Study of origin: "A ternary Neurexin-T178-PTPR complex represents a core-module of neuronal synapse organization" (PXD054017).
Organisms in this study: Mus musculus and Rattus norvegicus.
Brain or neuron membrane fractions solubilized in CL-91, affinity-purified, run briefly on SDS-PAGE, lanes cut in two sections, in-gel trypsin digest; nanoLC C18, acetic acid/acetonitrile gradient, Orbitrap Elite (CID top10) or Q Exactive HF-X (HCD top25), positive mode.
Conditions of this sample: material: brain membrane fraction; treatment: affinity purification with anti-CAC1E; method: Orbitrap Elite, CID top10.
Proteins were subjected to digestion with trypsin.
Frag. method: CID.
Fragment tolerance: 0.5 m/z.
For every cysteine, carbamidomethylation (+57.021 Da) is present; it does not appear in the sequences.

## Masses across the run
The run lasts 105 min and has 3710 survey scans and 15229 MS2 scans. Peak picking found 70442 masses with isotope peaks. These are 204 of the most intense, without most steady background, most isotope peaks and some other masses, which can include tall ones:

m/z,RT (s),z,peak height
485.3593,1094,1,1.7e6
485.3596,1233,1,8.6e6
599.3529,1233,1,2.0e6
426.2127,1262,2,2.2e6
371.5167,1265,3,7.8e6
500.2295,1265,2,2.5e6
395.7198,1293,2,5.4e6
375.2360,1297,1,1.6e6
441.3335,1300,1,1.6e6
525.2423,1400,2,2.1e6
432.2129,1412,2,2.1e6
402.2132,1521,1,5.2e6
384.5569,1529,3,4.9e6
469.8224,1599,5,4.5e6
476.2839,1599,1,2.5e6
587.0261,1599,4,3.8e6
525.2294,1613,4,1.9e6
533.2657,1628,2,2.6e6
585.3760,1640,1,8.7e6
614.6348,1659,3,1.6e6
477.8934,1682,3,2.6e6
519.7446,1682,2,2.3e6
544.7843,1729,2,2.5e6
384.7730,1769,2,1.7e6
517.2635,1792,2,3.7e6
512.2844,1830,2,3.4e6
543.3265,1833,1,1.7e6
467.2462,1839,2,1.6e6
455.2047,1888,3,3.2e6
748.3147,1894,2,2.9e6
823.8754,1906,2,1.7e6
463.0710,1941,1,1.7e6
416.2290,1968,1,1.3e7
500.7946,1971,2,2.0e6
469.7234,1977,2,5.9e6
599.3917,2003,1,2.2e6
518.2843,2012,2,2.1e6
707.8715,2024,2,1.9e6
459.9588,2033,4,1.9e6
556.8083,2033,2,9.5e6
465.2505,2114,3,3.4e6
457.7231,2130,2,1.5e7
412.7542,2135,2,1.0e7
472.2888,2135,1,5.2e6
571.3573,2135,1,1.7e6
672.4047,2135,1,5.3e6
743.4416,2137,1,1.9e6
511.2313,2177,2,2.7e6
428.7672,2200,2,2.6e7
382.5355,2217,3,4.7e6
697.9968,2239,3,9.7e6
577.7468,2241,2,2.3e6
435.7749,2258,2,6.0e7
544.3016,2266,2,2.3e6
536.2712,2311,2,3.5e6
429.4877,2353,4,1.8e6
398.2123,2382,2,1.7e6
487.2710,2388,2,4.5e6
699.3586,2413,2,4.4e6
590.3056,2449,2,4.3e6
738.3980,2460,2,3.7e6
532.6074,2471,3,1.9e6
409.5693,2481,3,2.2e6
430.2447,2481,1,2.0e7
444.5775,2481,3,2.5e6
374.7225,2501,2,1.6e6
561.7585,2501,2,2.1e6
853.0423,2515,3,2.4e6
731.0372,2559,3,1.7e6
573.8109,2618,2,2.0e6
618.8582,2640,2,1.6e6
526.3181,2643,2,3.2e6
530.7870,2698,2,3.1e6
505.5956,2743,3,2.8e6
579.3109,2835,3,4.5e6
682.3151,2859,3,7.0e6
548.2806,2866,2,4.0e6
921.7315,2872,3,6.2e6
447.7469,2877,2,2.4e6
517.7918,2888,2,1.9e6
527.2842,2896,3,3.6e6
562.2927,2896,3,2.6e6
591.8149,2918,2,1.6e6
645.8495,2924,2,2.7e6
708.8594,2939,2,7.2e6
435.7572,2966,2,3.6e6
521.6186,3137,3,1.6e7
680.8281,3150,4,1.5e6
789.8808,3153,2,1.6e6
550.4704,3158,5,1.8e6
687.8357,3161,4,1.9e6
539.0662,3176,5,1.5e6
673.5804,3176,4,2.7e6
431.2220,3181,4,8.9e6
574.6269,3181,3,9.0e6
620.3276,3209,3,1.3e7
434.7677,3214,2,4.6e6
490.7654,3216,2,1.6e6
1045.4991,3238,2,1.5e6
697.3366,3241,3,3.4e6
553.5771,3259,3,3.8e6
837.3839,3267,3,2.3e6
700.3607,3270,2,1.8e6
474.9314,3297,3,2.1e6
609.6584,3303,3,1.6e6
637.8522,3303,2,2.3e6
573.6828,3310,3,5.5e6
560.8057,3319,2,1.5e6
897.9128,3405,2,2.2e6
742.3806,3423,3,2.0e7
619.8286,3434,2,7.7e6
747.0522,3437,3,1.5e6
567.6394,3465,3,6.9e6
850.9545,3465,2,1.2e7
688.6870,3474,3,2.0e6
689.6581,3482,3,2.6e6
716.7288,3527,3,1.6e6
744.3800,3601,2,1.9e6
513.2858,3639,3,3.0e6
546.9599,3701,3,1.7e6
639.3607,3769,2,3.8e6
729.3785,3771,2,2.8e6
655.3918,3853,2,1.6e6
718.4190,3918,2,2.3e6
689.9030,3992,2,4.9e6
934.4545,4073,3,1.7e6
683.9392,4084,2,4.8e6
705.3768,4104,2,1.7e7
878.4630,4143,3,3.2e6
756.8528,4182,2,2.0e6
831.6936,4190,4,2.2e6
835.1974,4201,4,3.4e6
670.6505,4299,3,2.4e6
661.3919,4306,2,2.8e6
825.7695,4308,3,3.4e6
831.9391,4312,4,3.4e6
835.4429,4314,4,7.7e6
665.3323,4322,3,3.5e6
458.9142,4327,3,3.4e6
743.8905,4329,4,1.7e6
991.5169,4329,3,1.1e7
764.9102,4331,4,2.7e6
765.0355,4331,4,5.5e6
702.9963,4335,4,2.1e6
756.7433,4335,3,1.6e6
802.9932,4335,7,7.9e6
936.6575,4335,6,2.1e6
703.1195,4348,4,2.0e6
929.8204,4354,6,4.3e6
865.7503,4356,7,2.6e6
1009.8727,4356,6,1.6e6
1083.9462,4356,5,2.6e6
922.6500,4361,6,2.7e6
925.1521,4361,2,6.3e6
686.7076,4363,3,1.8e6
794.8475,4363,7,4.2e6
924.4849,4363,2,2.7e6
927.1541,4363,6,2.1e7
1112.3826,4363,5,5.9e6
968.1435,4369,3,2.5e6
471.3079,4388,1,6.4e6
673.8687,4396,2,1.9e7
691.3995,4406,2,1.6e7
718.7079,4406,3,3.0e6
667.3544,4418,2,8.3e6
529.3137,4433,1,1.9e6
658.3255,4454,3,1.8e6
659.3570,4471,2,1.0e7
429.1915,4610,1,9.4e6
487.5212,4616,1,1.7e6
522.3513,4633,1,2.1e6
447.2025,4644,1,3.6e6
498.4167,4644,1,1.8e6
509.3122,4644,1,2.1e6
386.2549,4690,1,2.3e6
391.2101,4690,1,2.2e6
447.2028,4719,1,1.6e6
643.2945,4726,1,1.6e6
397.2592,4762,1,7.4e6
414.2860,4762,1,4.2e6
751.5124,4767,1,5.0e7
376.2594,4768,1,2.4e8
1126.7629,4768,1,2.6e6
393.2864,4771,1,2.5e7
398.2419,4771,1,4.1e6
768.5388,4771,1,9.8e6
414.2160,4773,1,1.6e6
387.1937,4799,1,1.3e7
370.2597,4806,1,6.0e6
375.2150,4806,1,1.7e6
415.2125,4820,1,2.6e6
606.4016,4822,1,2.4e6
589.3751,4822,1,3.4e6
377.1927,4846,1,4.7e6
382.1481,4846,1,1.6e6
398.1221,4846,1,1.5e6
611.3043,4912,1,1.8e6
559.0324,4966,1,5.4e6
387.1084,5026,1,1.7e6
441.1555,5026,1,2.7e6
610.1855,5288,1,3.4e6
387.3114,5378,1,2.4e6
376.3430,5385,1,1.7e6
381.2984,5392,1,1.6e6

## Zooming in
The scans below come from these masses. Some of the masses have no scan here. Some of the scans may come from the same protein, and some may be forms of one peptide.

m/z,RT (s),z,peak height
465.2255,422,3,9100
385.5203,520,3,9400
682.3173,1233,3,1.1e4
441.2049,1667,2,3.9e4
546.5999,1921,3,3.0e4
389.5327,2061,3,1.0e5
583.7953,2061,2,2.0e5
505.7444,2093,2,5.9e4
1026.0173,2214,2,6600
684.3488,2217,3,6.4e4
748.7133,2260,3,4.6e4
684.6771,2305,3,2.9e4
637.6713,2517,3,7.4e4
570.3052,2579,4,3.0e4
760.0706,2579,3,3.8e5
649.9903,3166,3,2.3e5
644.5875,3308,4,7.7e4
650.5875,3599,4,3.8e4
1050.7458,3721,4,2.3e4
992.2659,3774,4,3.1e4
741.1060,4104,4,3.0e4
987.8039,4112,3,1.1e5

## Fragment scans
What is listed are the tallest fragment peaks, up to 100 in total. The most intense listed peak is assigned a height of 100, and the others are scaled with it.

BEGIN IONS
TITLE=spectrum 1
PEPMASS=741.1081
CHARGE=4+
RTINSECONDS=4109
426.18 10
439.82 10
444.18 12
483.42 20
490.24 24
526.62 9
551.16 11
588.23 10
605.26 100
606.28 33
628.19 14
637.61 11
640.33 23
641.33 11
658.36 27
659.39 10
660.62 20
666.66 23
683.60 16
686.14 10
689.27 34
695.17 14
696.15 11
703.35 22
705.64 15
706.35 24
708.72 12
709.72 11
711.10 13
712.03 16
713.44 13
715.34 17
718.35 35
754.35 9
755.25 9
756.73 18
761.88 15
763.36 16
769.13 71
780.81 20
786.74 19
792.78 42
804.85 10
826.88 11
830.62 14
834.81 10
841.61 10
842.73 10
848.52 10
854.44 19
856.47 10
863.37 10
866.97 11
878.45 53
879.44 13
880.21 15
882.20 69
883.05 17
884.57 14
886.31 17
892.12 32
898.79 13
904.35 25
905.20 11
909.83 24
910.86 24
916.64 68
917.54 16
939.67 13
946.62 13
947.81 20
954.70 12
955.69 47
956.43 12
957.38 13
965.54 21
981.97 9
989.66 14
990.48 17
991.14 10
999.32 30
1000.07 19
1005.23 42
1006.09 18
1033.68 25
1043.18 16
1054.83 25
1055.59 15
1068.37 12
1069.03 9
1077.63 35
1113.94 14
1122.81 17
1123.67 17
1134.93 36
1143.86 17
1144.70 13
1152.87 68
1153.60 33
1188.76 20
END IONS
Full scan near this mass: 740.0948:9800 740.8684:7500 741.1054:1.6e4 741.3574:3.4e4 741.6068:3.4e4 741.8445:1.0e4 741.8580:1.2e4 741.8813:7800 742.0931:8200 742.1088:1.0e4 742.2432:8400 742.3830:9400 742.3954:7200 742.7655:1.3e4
Potential peptides:
#1 TLDGSLAPVVDFSHPPEFSSCLDNSAAK 99%
Assignments: 490.24: y(5), 605.26: y(6), 718.35: y(7), 878.45: y(8), 761.88: y(14)++, 1005.23: y(18)++, 1152.87: y(21)++, 916.64: y(26)+++, 658.36: b(7), 854.44: b(9), 769.13: b(15)++, 882.20: b(17)++, 955.69: b(18)++, 999.32: b(19)++, 588.23: y(6)-NH3, 640.33: b(7)-H2O, 606.28: y(6) 13C, 641.33: b(7)-H2O 13C, 659.39: b(7) 13C, 879.44: y(8) 13C

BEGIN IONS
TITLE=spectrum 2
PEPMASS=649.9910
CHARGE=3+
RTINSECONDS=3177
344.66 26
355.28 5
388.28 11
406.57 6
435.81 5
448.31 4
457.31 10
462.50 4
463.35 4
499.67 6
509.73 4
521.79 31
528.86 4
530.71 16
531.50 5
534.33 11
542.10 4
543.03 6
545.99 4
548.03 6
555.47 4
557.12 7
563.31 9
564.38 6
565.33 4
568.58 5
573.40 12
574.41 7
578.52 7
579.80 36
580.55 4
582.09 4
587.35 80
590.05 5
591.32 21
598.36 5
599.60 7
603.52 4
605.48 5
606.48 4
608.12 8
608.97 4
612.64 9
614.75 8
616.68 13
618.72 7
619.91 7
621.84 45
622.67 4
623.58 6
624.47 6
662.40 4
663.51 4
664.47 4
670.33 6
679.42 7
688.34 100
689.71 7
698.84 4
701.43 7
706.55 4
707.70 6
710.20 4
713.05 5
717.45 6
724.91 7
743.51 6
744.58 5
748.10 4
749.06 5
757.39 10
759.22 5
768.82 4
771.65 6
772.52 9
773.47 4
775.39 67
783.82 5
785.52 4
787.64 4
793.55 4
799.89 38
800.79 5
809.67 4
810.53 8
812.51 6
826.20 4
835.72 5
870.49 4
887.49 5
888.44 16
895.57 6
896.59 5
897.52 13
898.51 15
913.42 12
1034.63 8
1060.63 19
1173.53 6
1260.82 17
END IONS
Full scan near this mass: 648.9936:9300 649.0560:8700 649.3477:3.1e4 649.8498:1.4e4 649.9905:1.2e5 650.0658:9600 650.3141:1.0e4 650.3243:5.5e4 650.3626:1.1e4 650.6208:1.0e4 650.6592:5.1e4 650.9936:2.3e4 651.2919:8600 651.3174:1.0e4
Potential peptides:
#1 RPEFGGPATFLSPGGACAR 99%
Assignments: 534.33: y(5), 591.32: y(6), 688.34: y(7), 344.66: y(7)++, 775.39: y(8), 888.44: y(9), 812.51: b(8), 913.42: b(9), 457.31: b(9)++, 1060.63: b(10), 530.71: b(10)++, 1260.82: b(12), 679.42: b(13)++, 573.40: y(6)-H2O, 757.39: y(8)-H2O, 521.79: b(10)-H2O++, 621.84: b(12)-H2O++, 355.28: a(3), 388.28: y(3)-H2O or y(8)++, 587.35: b(5) or b(11)++

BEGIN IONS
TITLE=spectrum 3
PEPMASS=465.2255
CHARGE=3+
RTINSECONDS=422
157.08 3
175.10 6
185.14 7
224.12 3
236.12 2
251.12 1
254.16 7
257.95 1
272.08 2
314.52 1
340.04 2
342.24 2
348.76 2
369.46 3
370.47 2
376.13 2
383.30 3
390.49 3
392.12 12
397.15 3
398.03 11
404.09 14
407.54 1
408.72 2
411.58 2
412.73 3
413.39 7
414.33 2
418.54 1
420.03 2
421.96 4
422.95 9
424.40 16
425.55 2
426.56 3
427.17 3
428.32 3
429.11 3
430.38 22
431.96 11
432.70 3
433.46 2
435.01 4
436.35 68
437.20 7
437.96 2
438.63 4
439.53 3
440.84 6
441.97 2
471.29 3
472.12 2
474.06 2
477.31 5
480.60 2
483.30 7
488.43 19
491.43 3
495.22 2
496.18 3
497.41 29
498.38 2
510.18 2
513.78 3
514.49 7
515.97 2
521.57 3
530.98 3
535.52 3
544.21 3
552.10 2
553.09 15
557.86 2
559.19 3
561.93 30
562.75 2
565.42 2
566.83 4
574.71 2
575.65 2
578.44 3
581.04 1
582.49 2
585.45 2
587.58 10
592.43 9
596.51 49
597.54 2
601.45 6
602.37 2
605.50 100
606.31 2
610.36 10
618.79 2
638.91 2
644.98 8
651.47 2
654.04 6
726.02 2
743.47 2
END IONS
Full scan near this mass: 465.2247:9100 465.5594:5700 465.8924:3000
Potential peptides:
#1 SPSEGREHTTHR 99%
Assignments: 413.39: y(3), 514.49: y(4), 561.93: y(9)++, 605.50: y(10)++, 404.09: y(10)+++, 436.35: y(11)+++, 185.14: b(2), 610.36: b(11)++, 488.43: y(8)-H2O++, 553.09: y(9)-H2O++, 431.96: b(8)-H2O++, 430.38: a(5) or y(11)-H2O+++, 497.41: y(8)++ or y(4)-NH3, 596.51: y(10)-H2O++ or b(6)-H2O, 414.33: y(3) 13C

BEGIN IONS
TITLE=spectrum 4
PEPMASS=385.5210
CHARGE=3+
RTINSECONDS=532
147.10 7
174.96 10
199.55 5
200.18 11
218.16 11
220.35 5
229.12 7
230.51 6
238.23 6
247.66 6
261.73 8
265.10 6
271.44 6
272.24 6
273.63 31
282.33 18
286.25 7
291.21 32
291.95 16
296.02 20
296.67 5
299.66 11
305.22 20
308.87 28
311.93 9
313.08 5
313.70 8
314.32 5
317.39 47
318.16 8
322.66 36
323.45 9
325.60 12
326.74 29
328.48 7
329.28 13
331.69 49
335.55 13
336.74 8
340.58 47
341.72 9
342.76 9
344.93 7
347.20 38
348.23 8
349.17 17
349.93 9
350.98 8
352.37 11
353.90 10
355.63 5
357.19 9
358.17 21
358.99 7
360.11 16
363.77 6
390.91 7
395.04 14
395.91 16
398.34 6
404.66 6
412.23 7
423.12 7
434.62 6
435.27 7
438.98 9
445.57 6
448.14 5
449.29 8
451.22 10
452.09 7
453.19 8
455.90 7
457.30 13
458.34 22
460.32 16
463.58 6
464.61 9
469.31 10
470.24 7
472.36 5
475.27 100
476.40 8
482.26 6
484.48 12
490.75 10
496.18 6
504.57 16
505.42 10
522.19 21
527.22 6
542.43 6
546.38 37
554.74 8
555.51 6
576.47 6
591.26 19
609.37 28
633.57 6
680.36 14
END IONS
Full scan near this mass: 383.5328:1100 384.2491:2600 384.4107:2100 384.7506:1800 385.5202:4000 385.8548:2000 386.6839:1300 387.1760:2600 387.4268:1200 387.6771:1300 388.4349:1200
Potential peptides:
#1 YRDSSAQEAK 99%
Assignments: 147.10: y(1), 218.16: y(2), 347.20: y(3), 475.27: y(4), 546.38: y(5), 273.63: y(5)++, 317.39: y(6)++, 435.27: b(3), 522.19: b(4), 261.73: b(4)++, 609.37: b(5), 305.22: b(5)++, 680.36: b(6), 340.58: b(6)++, 469.31: b(8)++, 200.18: y(2)-H2O, 457.30: y(4)-H2O, 476.40: y(4) 13C

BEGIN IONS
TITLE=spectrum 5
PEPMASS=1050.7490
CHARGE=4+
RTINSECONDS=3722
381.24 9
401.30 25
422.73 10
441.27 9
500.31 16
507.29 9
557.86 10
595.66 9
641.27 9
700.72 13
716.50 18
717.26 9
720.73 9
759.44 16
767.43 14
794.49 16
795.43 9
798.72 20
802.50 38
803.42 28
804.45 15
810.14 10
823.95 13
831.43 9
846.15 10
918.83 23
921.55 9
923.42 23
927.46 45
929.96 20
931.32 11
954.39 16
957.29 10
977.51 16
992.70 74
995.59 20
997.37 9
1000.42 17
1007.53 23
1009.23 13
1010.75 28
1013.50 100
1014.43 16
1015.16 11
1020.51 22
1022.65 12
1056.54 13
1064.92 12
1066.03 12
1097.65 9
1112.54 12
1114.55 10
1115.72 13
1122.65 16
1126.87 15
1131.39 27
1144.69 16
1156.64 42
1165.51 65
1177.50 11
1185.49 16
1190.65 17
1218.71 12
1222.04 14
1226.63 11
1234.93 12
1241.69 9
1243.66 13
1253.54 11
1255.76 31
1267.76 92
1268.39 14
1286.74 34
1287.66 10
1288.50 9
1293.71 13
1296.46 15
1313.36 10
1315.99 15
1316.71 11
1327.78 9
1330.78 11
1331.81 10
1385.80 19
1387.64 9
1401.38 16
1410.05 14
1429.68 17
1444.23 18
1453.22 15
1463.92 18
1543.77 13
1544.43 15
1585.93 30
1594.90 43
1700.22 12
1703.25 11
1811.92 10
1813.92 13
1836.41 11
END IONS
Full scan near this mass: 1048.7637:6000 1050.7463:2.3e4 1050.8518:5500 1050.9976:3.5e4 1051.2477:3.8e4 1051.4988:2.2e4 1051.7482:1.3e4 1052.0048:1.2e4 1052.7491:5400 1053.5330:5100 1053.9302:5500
Potential peptides:
#1 SQKEELSPGGLCPLVESTSEEAPCGSGVAETPLSTDVPER 90%
Assignments: 401.30: y(3), 500.31: y(4), 716.50: y(6), 1114.55: y(10), 557.86: y(10)++, 1243.66: y(11), 1144.69: y(22)++, 1700.22: y(33)++, 802.50: b(7), 1286.74: b(12), 798.72: b(15)++, 1811.92: b(17), 957.29: b(18)++, 1165.51: b(22)++, 1293.71: b(24)++, 1543.77: b(30)++, 1097.65: y(10)-NH3, 1226.63: y(11)-NH3, 1313.36: b(25)-H2O++, 507.29: b(10)++ or y(9)++, 995.59: b(10)-H2O or y(9)-H2O, 1013.50: y(9) or b(10), 1287.66: b(12) 13C

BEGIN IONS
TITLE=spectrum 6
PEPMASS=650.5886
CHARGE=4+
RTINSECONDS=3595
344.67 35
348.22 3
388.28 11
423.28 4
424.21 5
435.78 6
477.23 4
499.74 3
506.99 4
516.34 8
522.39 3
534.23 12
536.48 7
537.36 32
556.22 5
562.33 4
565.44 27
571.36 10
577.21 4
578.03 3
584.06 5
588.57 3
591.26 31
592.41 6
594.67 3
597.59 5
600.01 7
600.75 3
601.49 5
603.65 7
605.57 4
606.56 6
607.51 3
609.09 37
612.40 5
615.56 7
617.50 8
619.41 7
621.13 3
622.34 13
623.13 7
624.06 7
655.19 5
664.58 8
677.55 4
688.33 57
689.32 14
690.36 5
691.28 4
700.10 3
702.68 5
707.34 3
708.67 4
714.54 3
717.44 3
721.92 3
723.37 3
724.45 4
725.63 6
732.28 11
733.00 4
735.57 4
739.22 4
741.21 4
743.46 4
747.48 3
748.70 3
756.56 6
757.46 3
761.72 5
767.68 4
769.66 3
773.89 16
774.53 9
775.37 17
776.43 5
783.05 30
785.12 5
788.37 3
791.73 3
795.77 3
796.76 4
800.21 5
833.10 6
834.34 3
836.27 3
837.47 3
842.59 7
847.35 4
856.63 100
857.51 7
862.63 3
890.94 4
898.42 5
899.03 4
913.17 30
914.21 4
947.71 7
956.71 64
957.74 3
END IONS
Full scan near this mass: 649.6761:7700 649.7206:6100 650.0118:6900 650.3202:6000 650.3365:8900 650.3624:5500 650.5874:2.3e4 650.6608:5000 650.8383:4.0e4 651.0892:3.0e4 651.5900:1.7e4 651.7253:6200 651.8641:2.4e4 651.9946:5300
Relative to scan 2, the neutral mass is about 651.37 Da heavier. The peaks in common include scan 2's y(5), y(6), y(7), y(7)++ and y(8). Moved by the same mass, divided by the ion's charge: that scan's b(9)++ to 783.05 (b(15)++ here), b(10)++ to 856.63 (b(16)++ here).
Potential peptides:
#1 DLIPGRRPEFGGPATFLSPGGACAR 90%
Assignments: 477.23: y(4), 534.23: y(5), 591.26: y(6), 688.33: y(7), 344.67: y(7)++, 775.37: y(8), 783.05: b(15)++, 856.63: b(16)++, 571.36: b(16)+++, 913.17: b(17)++, 609.09: b(17)+++, 956.71: b(18)++, 773.89: b(15)-H2O++, 388.28: y(3)-H2O or y(8)++, 516.34: y(5)-H2O or b(15)-H2O+++, 732.28: b(14)++ or b(22)+++, 592.41: y(6) 13C, 689.32: y(7) 13C, 776.43: y(8) 13C

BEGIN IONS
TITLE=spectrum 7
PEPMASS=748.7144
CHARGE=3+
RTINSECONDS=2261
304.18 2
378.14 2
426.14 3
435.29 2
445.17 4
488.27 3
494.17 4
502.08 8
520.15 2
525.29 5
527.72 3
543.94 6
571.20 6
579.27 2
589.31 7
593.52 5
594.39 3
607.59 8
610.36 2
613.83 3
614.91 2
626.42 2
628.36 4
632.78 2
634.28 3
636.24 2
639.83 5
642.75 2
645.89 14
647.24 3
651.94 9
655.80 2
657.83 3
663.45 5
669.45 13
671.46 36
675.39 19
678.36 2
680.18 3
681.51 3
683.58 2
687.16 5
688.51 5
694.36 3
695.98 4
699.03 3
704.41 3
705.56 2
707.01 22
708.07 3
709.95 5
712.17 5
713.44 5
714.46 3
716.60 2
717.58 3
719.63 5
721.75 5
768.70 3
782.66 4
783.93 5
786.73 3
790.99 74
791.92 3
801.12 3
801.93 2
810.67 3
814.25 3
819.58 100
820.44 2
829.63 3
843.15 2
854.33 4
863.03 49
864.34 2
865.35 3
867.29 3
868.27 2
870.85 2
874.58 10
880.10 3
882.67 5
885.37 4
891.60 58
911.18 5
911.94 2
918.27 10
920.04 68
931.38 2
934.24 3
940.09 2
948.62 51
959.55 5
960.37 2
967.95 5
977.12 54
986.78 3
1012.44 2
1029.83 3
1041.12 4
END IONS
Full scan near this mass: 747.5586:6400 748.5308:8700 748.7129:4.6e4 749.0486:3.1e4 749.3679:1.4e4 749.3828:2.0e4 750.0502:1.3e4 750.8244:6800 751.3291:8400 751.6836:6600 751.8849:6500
Potential peptides:
#1 YGAGGGGSGPAAGVVVGAAGGR(me)GAGGSR 75%
#2 something unlisted 25%
Assignments: 671.46: y(16)++, 707.01: y(17)++, 790.99: y(19)++, 819.58: y(20)++, 863.03: y(21)++, 891.60: y(22)++, 920.04: y(23)++, 948.62: y(24)++, 977.12: y(25)++, 651.94: y(25)+++, 675.39: y(26)+++, 520.15: b(7), 645.89: y(25)-H2O+++, 669.45: y(26)-H2O+++, 502.08: b(7)-H2O

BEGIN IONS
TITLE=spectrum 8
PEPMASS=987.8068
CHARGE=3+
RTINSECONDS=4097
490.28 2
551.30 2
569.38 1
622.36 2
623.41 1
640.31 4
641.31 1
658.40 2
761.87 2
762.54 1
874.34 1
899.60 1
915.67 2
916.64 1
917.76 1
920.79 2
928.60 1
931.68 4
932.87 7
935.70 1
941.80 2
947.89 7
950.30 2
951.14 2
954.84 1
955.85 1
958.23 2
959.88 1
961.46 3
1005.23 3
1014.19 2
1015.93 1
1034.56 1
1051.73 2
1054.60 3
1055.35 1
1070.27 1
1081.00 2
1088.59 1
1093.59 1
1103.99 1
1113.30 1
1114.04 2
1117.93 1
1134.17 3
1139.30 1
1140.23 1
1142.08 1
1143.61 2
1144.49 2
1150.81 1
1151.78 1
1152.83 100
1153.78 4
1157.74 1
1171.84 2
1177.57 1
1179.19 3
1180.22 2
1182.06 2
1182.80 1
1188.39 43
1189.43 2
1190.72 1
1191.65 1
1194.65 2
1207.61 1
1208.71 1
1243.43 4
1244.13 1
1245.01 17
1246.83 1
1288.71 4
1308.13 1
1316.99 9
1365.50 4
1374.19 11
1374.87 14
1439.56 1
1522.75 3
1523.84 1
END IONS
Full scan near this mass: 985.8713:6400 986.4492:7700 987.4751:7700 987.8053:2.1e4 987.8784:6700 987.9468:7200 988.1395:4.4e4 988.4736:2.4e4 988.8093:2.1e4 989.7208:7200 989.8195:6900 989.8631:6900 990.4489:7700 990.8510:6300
The same neutral mass as scan 1, at another charge and at about the same time. Shared peaks include scan 1's y(14)++, y(18)++ and y(21)++.
Potential peptides:
#1 TLDGSLAPVVDFSHPPEFSSCLDNSAAK 99%
Assignments: 1522.75: y(14), 761.87: y(14)++, 1005.23: y(18)++, 1054.60: y(19)++, 1152.83: y(21)++, 1188.39: y(22)++, 1245.01: y(23)++, 1316.99: y(25)++, 1374.19: y(26)++, 1143.61: y(21)-H2O++, 640.31: b(7)-H2O, 641.31: b(7)-H2O 13C, 1523.84: y(14) 13C

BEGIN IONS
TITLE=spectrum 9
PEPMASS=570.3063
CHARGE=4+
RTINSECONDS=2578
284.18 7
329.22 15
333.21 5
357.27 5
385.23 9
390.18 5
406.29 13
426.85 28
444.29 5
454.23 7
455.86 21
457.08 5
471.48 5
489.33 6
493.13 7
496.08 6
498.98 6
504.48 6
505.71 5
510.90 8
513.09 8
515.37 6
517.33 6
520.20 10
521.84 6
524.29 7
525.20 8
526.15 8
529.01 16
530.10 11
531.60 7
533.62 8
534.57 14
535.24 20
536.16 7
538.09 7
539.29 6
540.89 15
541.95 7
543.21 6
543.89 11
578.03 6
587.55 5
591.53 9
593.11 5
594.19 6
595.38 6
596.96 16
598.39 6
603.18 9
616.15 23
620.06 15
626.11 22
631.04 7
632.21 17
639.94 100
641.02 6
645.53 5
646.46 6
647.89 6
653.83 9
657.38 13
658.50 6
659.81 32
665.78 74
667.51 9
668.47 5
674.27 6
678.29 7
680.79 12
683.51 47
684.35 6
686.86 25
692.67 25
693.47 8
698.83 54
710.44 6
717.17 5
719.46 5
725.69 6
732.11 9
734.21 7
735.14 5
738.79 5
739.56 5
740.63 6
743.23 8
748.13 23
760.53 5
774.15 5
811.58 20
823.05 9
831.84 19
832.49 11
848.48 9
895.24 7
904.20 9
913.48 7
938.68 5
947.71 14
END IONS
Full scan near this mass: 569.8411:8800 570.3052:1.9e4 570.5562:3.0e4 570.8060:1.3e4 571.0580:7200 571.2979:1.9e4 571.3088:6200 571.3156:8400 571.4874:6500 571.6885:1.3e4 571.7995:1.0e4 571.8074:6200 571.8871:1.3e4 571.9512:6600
Potential peptides:
#1 ALVTSGSPAESPLKEPGPAVQDK 99%
Assignments: 390.18: y(3), 489.33: y(4), 657.38: y(6), 329.22: y(6)++, 406.29: y(8)++, 591.53: y(11)++, 639.94: y(12)++, 683.51: y(13)++, 748.13: y(14)++, 831.84: y(16)++, 904.20: y(18)++, 603.18: y(18)+++, 947.71: y(19)++, 632.21: y(19)+++, 665.78: y(20)+++, 698.83: y(21)+++, 284.18: b(3), 385.23: b(4), 616.15: b(7), 913.48: b(10), 659.81: y(20)-H2O+++, 811.58: b(17)++ or y(8), 658.50: y(6) 13C

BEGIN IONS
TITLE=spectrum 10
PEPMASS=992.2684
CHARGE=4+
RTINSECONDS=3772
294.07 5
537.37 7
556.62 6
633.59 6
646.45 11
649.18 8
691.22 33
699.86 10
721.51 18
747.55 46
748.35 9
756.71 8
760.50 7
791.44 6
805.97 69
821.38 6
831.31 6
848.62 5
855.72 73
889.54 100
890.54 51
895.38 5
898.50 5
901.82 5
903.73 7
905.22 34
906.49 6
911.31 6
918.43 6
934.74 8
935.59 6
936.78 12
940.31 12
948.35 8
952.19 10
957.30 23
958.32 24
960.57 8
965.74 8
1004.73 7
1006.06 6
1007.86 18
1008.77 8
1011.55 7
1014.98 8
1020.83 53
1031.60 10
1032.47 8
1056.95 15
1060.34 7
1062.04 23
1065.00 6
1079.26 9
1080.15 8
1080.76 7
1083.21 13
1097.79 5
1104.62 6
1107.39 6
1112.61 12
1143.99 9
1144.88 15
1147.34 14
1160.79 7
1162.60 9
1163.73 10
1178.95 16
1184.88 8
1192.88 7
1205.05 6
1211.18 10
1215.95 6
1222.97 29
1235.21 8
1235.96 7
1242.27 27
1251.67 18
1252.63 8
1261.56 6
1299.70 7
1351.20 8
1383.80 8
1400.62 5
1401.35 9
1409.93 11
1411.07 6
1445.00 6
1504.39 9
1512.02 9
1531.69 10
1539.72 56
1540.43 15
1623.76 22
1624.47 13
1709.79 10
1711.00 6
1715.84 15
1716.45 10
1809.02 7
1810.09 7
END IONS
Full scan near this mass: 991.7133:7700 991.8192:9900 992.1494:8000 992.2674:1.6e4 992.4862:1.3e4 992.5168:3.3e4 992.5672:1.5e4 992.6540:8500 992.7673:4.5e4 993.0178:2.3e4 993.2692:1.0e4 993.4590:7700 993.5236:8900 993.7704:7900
Potential peptides:
#1 (pyro)-QDQSVQKEEELTLVVVPRPEGVGTESSTAPAPSPPVPK 99%
Assignments: 537.37: y(5), 721.51: y(7), 889.54: y(9), 960.57: y(10), 1178.95: y(24)++, 699.86: b(12)++, 756.71: b(13)++, 805.97: b(14)++, 1709.79: b(15), 855.72: b(15)++, 1809.02: b(16), 1144.88: b(20)++, 1222.97: b(22)++, 1409.93: b(26)++, 940.31: b(26)+++, 1539.72: b(29)++, 1623.76: b(31)++, 1715.84: b(33)++, 898.50: a(8), 1512.02: y(30)-H2O++ or b(13), 890.54: y(9) 13C, 1810.09: b(16) 13C

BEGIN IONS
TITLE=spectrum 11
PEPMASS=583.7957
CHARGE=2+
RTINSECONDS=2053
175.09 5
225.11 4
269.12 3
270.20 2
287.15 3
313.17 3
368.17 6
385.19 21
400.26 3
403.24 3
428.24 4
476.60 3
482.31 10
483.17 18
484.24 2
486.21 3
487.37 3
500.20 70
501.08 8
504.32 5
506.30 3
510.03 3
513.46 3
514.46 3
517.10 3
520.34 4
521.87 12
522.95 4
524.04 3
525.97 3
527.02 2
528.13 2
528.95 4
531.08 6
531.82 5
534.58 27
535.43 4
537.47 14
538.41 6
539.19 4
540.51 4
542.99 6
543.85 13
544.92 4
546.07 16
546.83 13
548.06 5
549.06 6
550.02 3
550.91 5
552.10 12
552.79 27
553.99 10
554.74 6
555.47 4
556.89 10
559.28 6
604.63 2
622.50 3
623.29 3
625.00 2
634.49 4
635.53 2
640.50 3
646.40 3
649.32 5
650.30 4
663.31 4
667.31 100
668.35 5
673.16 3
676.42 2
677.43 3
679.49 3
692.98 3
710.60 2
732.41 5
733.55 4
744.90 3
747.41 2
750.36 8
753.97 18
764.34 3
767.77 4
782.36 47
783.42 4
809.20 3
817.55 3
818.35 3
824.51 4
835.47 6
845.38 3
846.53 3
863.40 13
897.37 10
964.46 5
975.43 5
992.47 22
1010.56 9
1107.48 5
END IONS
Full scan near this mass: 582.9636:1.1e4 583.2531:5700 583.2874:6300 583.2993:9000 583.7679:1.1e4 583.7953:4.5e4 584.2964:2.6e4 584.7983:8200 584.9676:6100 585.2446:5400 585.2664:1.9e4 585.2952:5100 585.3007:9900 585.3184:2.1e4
Potential peptides:
#1 RLDDYSLER 99%
Assignments: 175.09: y(1), 504.32: y(4), 667.31: y(5), 782.36: y(6), 897.37: y(7), 1010.56: y(8), 270.20: b(2), 385.19: b(3), 500.20: b(4), 663.31: b(5), 750.36: b(6), 863.40: b(7), 992.47: b(8), 287.15: y(2)-NH3, 486.21: y(4)-H2O, 649.32: y(5)-H2O, 764.34: y(6)-H2O, 368.17: b(3)-NH3, 482.31: b(4)-H2O, 483.17: b(4)-NH3, 845.38: b(7)-H2O, 975.43: b(8)-NH3, 484.24: b(4)-NH3 13C, 501.08: b(4) 13C, 668.35: y(5) 13C, 783.42: y(6) 13C

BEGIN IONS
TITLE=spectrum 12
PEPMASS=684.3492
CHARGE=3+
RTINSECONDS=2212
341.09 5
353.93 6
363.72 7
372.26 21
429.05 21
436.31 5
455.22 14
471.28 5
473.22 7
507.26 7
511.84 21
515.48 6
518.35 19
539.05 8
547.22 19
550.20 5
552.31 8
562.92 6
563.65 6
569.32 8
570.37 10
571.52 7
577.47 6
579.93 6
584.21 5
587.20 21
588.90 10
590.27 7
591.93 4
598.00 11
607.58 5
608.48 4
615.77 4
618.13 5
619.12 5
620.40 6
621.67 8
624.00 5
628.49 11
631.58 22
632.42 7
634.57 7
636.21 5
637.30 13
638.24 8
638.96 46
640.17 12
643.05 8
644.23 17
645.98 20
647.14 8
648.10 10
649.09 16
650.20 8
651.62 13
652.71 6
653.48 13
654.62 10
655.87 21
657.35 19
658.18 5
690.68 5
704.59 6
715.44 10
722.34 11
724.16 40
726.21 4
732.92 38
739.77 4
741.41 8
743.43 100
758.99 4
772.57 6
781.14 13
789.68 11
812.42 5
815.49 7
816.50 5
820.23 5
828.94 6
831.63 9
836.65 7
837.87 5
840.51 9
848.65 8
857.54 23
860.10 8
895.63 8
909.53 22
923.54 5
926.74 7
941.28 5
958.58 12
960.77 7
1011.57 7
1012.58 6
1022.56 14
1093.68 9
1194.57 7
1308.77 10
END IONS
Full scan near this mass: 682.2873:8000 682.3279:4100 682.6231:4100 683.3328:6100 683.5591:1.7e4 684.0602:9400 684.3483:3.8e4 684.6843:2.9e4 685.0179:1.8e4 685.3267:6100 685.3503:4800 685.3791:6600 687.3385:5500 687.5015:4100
Potential peptides:
#1 IGNSTNPGPALATNPQNAASR 99%
Assignments: 518.35: y(5), 743.43: y(7), 857.54: y(8), 958.58: y(9), 515.48: y(10)++, 607.58: y(12)++, 655.87: y(13)++, 732.92: y(15)++, 840.51: y(17)++, 372.26: b(4), 473.22: b(5), 587.20: b(6), 741.41: b(8), 909.53: b(10), 1022.56: b(11), 511.84: b(11)++, 1093.68: b(12), 547.22: b(12)++, 598.00: b(13)++, 1308.77: b(14), 860.10: b(18)++, 895.63: b(19)++, 1011.57: y(10)-H2O, 724.16: y(15)-H2O++, 781.14: y(16)-H2O++, 831.63: y(17)-H2O++, 569.32: b(6)-H2O, 570.37: b(6)-NH3, 588.90: b(13)-H2O++, 645.98: b(14)-H2O++, 455.22: b(10)++ or b(5)-H2O

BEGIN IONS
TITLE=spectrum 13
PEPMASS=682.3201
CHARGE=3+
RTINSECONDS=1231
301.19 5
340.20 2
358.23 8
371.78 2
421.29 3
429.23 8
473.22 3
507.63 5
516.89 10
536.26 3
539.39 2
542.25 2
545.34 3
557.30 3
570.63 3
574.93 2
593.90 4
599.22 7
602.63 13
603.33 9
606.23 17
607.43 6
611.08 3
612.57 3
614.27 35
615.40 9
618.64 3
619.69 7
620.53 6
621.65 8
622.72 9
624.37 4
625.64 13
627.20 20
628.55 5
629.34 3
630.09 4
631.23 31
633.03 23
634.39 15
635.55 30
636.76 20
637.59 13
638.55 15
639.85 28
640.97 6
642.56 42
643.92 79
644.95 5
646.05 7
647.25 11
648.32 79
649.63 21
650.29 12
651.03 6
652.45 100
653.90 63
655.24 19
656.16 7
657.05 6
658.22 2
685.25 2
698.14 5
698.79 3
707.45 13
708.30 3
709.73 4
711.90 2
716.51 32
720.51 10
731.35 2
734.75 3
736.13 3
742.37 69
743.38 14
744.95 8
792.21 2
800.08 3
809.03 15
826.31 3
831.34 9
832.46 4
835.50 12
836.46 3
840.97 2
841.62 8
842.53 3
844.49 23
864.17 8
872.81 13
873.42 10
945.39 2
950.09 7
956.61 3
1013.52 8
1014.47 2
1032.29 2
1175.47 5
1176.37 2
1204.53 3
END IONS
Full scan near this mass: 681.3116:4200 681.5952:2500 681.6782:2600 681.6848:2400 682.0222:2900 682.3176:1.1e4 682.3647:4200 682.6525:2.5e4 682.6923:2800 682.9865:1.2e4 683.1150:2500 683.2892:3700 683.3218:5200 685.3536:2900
Potential peptides:
#1 KTM(ox)GGDPQNSGDVGAGQAGPGK 99%
Assignments: 301.19: y(3), 358.23: y(4), 429.23: y(5), 557.30: y(6), 614.27: y(7), 742.37: y(9), 956.61: y(11), 1013.52: y(12), 720.51: y(16)++, 606.23: b(6), 831.34: b(8), 945.39: b(9), 1032.29: b(10), 516.89: b(10)++, 545.34: b(11)++, 1204.53: b(12), 602.63: b(12)++, 652.45: b(13)++, 716.51: b(15)++, 744.95: b(16)++, 809.03: b(17)++, 844.49: b(18)++, 872.81: b(19)++, 707.45: b(15)-H2O++, 615.40: y(7) 13C, 743.38: y(9) 13C, 832.46: b(8) 13C

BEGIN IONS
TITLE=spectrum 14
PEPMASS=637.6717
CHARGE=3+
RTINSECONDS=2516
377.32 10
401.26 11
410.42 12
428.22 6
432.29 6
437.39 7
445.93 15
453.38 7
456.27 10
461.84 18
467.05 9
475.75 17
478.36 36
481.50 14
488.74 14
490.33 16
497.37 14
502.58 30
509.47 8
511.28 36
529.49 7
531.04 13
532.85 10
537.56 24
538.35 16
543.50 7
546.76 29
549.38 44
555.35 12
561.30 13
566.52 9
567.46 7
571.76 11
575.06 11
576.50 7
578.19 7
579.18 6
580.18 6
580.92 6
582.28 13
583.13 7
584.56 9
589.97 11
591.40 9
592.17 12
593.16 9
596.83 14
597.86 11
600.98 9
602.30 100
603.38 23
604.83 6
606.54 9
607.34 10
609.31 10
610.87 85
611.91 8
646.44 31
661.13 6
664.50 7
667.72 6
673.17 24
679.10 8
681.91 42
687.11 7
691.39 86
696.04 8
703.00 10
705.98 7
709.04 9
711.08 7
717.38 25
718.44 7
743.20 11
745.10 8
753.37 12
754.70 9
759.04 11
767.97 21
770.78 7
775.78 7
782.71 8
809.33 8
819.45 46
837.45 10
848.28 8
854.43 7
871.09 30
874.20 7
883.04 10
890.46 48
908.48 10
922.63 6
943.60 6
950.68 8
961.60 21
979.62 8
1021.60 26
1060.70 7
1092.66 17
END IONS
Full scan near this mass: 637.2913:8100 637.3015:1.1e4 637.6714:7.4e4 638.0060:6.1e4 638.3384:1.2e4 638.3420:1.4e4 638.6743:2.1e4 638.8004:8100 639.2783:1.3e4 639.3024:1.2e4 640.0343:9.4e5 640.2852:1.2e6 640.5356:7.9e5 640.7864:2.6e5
Potential peptides:
#1 GISLSHQNLAAQAAATTEK 99%
Assignments: 377.32: y(3), 478.36: y(4), 549.38: y(5), 691.39: y(7), 819.45: y(8), 890.46: y(9), 445.93: y(9)++, 961.60: y(10), 481.50: y(10)++, 871.09: y(17)++, 837.45: b(8), 475.75: b(9)++, 1021.60: b(10), 511.28: b(10)++, 1092.66: b(11), 610.87: b(12)++, 646.44: b(13)++, 681.91: b(14)++, 717.38: b(15)++, 767.97: b(16)++, 883.04: b(18)++, 943.60: y(10)-H2O

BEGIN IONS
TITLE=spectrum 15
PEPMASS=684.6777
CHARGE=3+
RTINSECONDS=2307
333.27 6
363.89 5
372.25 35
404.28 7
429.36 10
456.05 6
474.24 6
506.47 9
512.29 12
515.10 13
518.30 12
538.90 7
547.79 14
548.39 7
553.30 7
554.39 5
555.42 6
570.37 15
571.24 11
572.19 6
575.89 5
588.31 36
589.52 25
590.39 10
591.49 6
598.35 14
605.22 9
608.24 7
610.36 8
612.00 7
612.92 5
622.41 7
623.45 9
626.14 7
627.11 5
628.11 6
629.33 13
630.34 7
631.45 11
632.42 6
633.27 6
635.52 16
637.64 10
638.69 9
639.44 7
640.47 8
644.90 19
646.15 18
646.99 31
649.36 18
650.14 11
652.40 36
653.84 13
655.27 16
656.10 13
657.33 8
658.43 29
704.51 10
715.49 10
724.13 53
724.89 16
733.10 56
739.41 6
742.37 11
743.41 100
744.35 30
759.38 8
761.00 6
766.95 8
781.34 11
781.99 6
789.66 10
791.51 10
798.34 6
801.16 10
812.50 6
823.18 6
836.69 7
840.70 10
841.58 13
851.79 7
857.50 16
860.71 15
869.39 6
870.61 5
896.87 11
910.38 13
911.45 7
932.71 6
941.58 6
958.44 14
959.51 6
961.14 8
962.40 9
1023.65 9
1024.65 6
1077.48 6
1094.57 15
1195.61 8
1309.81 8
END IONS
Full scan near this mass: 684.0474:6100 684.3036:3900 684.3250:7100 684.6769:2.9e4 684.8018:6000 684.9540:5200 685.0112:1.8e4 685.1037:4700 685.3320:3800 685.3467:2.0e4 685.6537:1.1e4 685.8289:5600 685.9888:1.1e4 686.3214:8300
Against scan 12, this peptide measures about 0.99 Da heavier. Recurring here: scan 12's b(11)++, y(5), y(7), y(8), y(9), y(15)++ and y(17)++.
Potential peptides:
#1 IGN(deam)STNPGPALATNPQNAASR 90%
Assignments: 333.27: y(3), 404.28: y(4), 518.30: y(5), 743.41: y(7), 372.25: y(7)++, 857.50: y(8), 429.36: y(8)++, 958.44: y(9), 733.10: y(15)++, 840.70: y(17)++, 474.24: b(5), 588.31: b(6), 742.37: b(8), 910.38: b(10), 1023.65: b(11), 512.29: b(11)++, 1094.57: b(12), 547.79: b(12)++, 1195.61: b(13), 1309.81: b(14), 655.27: b(14)++, 860.71: b(18)++, 629.33: y(6)-NH3, 506.47: y(10)-H2O++, 724.13: y(15)-H2O++, 570.37: b(6)-H2O, 598.35: b(13)++ or y(12)-H2O++, 630.34: y(6)-NH3 13C, 744.35: y(7) 13C, 911.45: b(10) 13C, 959.51: y(9) 13C, 1024.65: b(11) 13C

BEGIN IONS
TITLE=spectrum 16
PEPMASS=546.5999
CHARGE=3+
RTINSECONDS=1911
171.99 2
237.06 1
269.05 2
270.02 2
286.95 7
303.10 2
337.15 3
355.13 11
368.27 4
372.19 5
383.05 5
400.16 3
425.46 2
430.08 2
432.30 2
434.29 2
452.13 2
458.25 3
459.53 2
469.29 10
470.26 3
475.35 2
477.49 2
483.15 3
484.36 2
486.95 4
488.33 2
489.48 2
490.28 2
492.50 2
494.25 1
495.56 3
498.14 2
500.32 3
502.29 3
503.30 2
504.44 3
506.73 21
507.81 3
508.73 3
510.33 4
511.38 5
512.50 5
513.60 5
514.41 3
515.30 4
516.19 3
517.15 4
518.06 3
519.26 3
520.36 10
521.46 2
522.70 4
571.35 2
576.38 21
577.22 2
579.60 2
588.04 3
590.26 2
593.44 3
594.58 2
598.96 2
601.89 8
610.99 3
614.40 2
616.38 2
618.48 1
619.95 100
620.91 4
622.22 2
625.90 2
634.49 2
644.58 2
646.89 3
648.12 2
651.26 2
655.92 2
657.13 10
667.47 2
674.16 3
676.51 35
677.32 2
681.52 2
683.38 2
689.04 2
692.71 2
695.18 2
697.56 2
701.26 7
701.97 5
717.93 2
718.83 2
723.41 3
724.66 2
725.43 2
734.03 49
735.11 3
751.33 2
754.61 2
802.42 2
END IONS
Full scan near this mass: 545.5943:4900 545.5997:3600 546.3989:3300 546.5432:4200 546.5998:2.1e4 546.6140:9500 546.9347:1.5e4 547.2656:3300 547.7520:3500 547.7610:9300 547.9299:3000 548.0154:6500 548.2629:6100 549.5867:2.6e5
Potential peptides:
#1 GNDLSTISDTSPM(ox)KR 99%
Assignments: 469.29: y(8)++, 576.38: y(10)++, 619.95: y(11)++, 676.51: y(12)++, 734.03: y(13)++, 286.95: b(3), 400.16: b(4), 701.26: b(7)

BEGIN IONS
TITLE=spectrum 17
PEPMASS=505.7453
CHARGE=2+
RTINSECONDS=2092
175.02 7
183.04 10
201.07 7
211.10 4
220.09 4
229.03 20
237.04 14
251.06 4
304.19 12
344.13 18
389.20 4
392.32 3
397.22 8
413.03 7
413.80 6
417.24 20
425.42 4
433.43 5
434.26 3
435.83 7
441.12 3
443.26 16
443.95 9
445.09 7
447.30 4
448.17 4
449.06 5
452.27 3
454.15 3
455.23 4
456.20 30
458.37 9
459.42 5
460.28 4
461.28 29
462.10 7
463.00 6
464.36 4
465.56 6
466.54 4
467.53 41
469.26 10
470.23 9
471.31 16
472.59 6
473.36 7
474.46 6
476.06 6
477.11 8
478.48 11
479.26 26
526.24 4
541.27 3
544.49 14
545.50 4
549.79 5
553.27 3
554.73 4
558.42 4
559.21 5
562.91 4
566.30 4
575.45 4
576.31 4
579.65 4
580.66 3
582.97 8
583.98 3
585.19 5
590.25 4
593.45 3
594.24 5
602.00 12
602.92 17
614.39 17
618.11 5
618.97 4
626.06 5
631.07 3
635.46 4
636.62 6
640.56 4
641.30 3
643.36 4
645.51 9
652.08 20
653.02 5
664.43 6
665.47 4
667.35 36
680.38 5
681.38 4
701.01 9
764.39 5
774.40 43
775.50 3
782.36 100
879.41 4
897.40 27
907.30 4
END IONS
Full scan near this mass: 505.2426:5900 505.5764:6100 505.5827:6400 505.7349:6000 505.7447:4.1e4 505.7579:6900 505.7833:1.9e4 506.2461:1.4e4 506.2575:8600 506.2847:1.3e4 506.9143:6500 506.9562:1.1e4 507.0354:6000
Against scan 11, the neutral mass is about 156.10 Da lighter. Shared peaks include that scan's y(5), y(6) and y(7). Moved by the same mass: scan 11's b(3) to 229.03 (b(2) here), b(4) to 344.13 (b(3) here), b(6) to 594.24 (b(5) here).
Potential peptides:
#1 LDDYSLER 99%
Assignments: 304.19: y(2), 417.24: y(3), 667.35: y(5), 782.36: y(6), 897.40: y(7), 229.03: b(2), 344.13: b(3), 594.24: b(5), 764.39: y(6)-H2O, 879.41: y(7)-H2O, 211.10: b(2)-H2O, 479.26: a(4)

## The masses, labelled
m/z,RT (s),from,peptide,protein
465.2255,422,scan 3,SPSEGREHTTHR,Cacna1a
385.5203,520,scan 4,YRDSSAQEAK,Cracdl
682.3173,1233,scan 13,KTM(ox)GGDPQNSGDVGAGQAGPGK,Cracdl
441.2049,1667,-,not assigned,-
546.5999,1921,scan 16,GNDLSTISDTSPM(ox)KR,Cacna1a
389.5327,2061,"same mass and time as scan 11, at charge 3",RLDDYSLER,Cacna1a
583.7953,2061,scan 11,RLDDYSLER,Cacna1a
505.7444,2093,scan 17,LDDYSLER,Cacna1a
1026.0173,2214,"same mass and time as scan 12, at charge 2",IGNSTNPGPALATNPQNAASR,Cacna1a
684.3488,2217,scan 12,IGNSTNPGPALATNPQNAASR,Cacna1a
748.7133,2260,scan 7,YGAGGGGSGPAAGVVVGAAGGR(me)GAGGSR (uncertain),"Cacna1a, if the peptide is right"
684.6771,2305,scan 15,IGN(deam)STNPGPALATNPQNAASR,Cacna1a
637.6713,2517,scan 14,GISLSHQNLAAQAAATTEK,a variant or close relative of Cracdl
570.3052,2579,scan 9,ALVTSGSPAESPLKEPGPAVQDK,Cracdl
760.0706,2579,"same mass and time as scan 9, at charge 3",ALVTSGSPAESPLKEPGPAVQDK,Cracdl
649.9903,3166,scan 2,RPEFGGPATFLSPGGACAR,Cracdl
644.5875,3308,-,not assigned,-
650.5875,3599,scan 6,DLIPGRRPEFGGPATFLSPGGACAR,Cracdl
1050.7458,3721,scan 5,SQKEELSPGGLCPLVESTSEEAPCGSGVAETPLSTDVPER,Cracdl
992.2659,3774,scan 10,(pyro)-QDQSVQKEEELTLVVVPRPEGVGTESSTAPAPSPPVPK,Cracdl
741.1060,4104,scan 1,TLDGSLAPVVDFSHPPEFSSCLDNSAAK,Cracdl
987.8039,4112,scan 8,TLDGSLAPVVDFSHPPEFSSCLDNSAAK,Cracdl

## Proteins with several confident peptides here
- Scans 1, 2, 4, 5, 6, 8, 9, 10, 13 and 14: 9 peptides of Capping protein inhibiting regulator of actin like (Cracdl, E9Q3M9, Mus musculus) or of its close relatives.
- Scans 3, 11, 12, 15, 16 and 17: 5 peptides of Voltage-dependent P/Q-type calcium channel subunit alpha-1A (Cacna1a, P97445, Mus musculus). These scans cover residues 1055-1075, 2061-2075, 2086-2094 and 2200-2211 of its 2368 residues. Scan 7 may belong here too.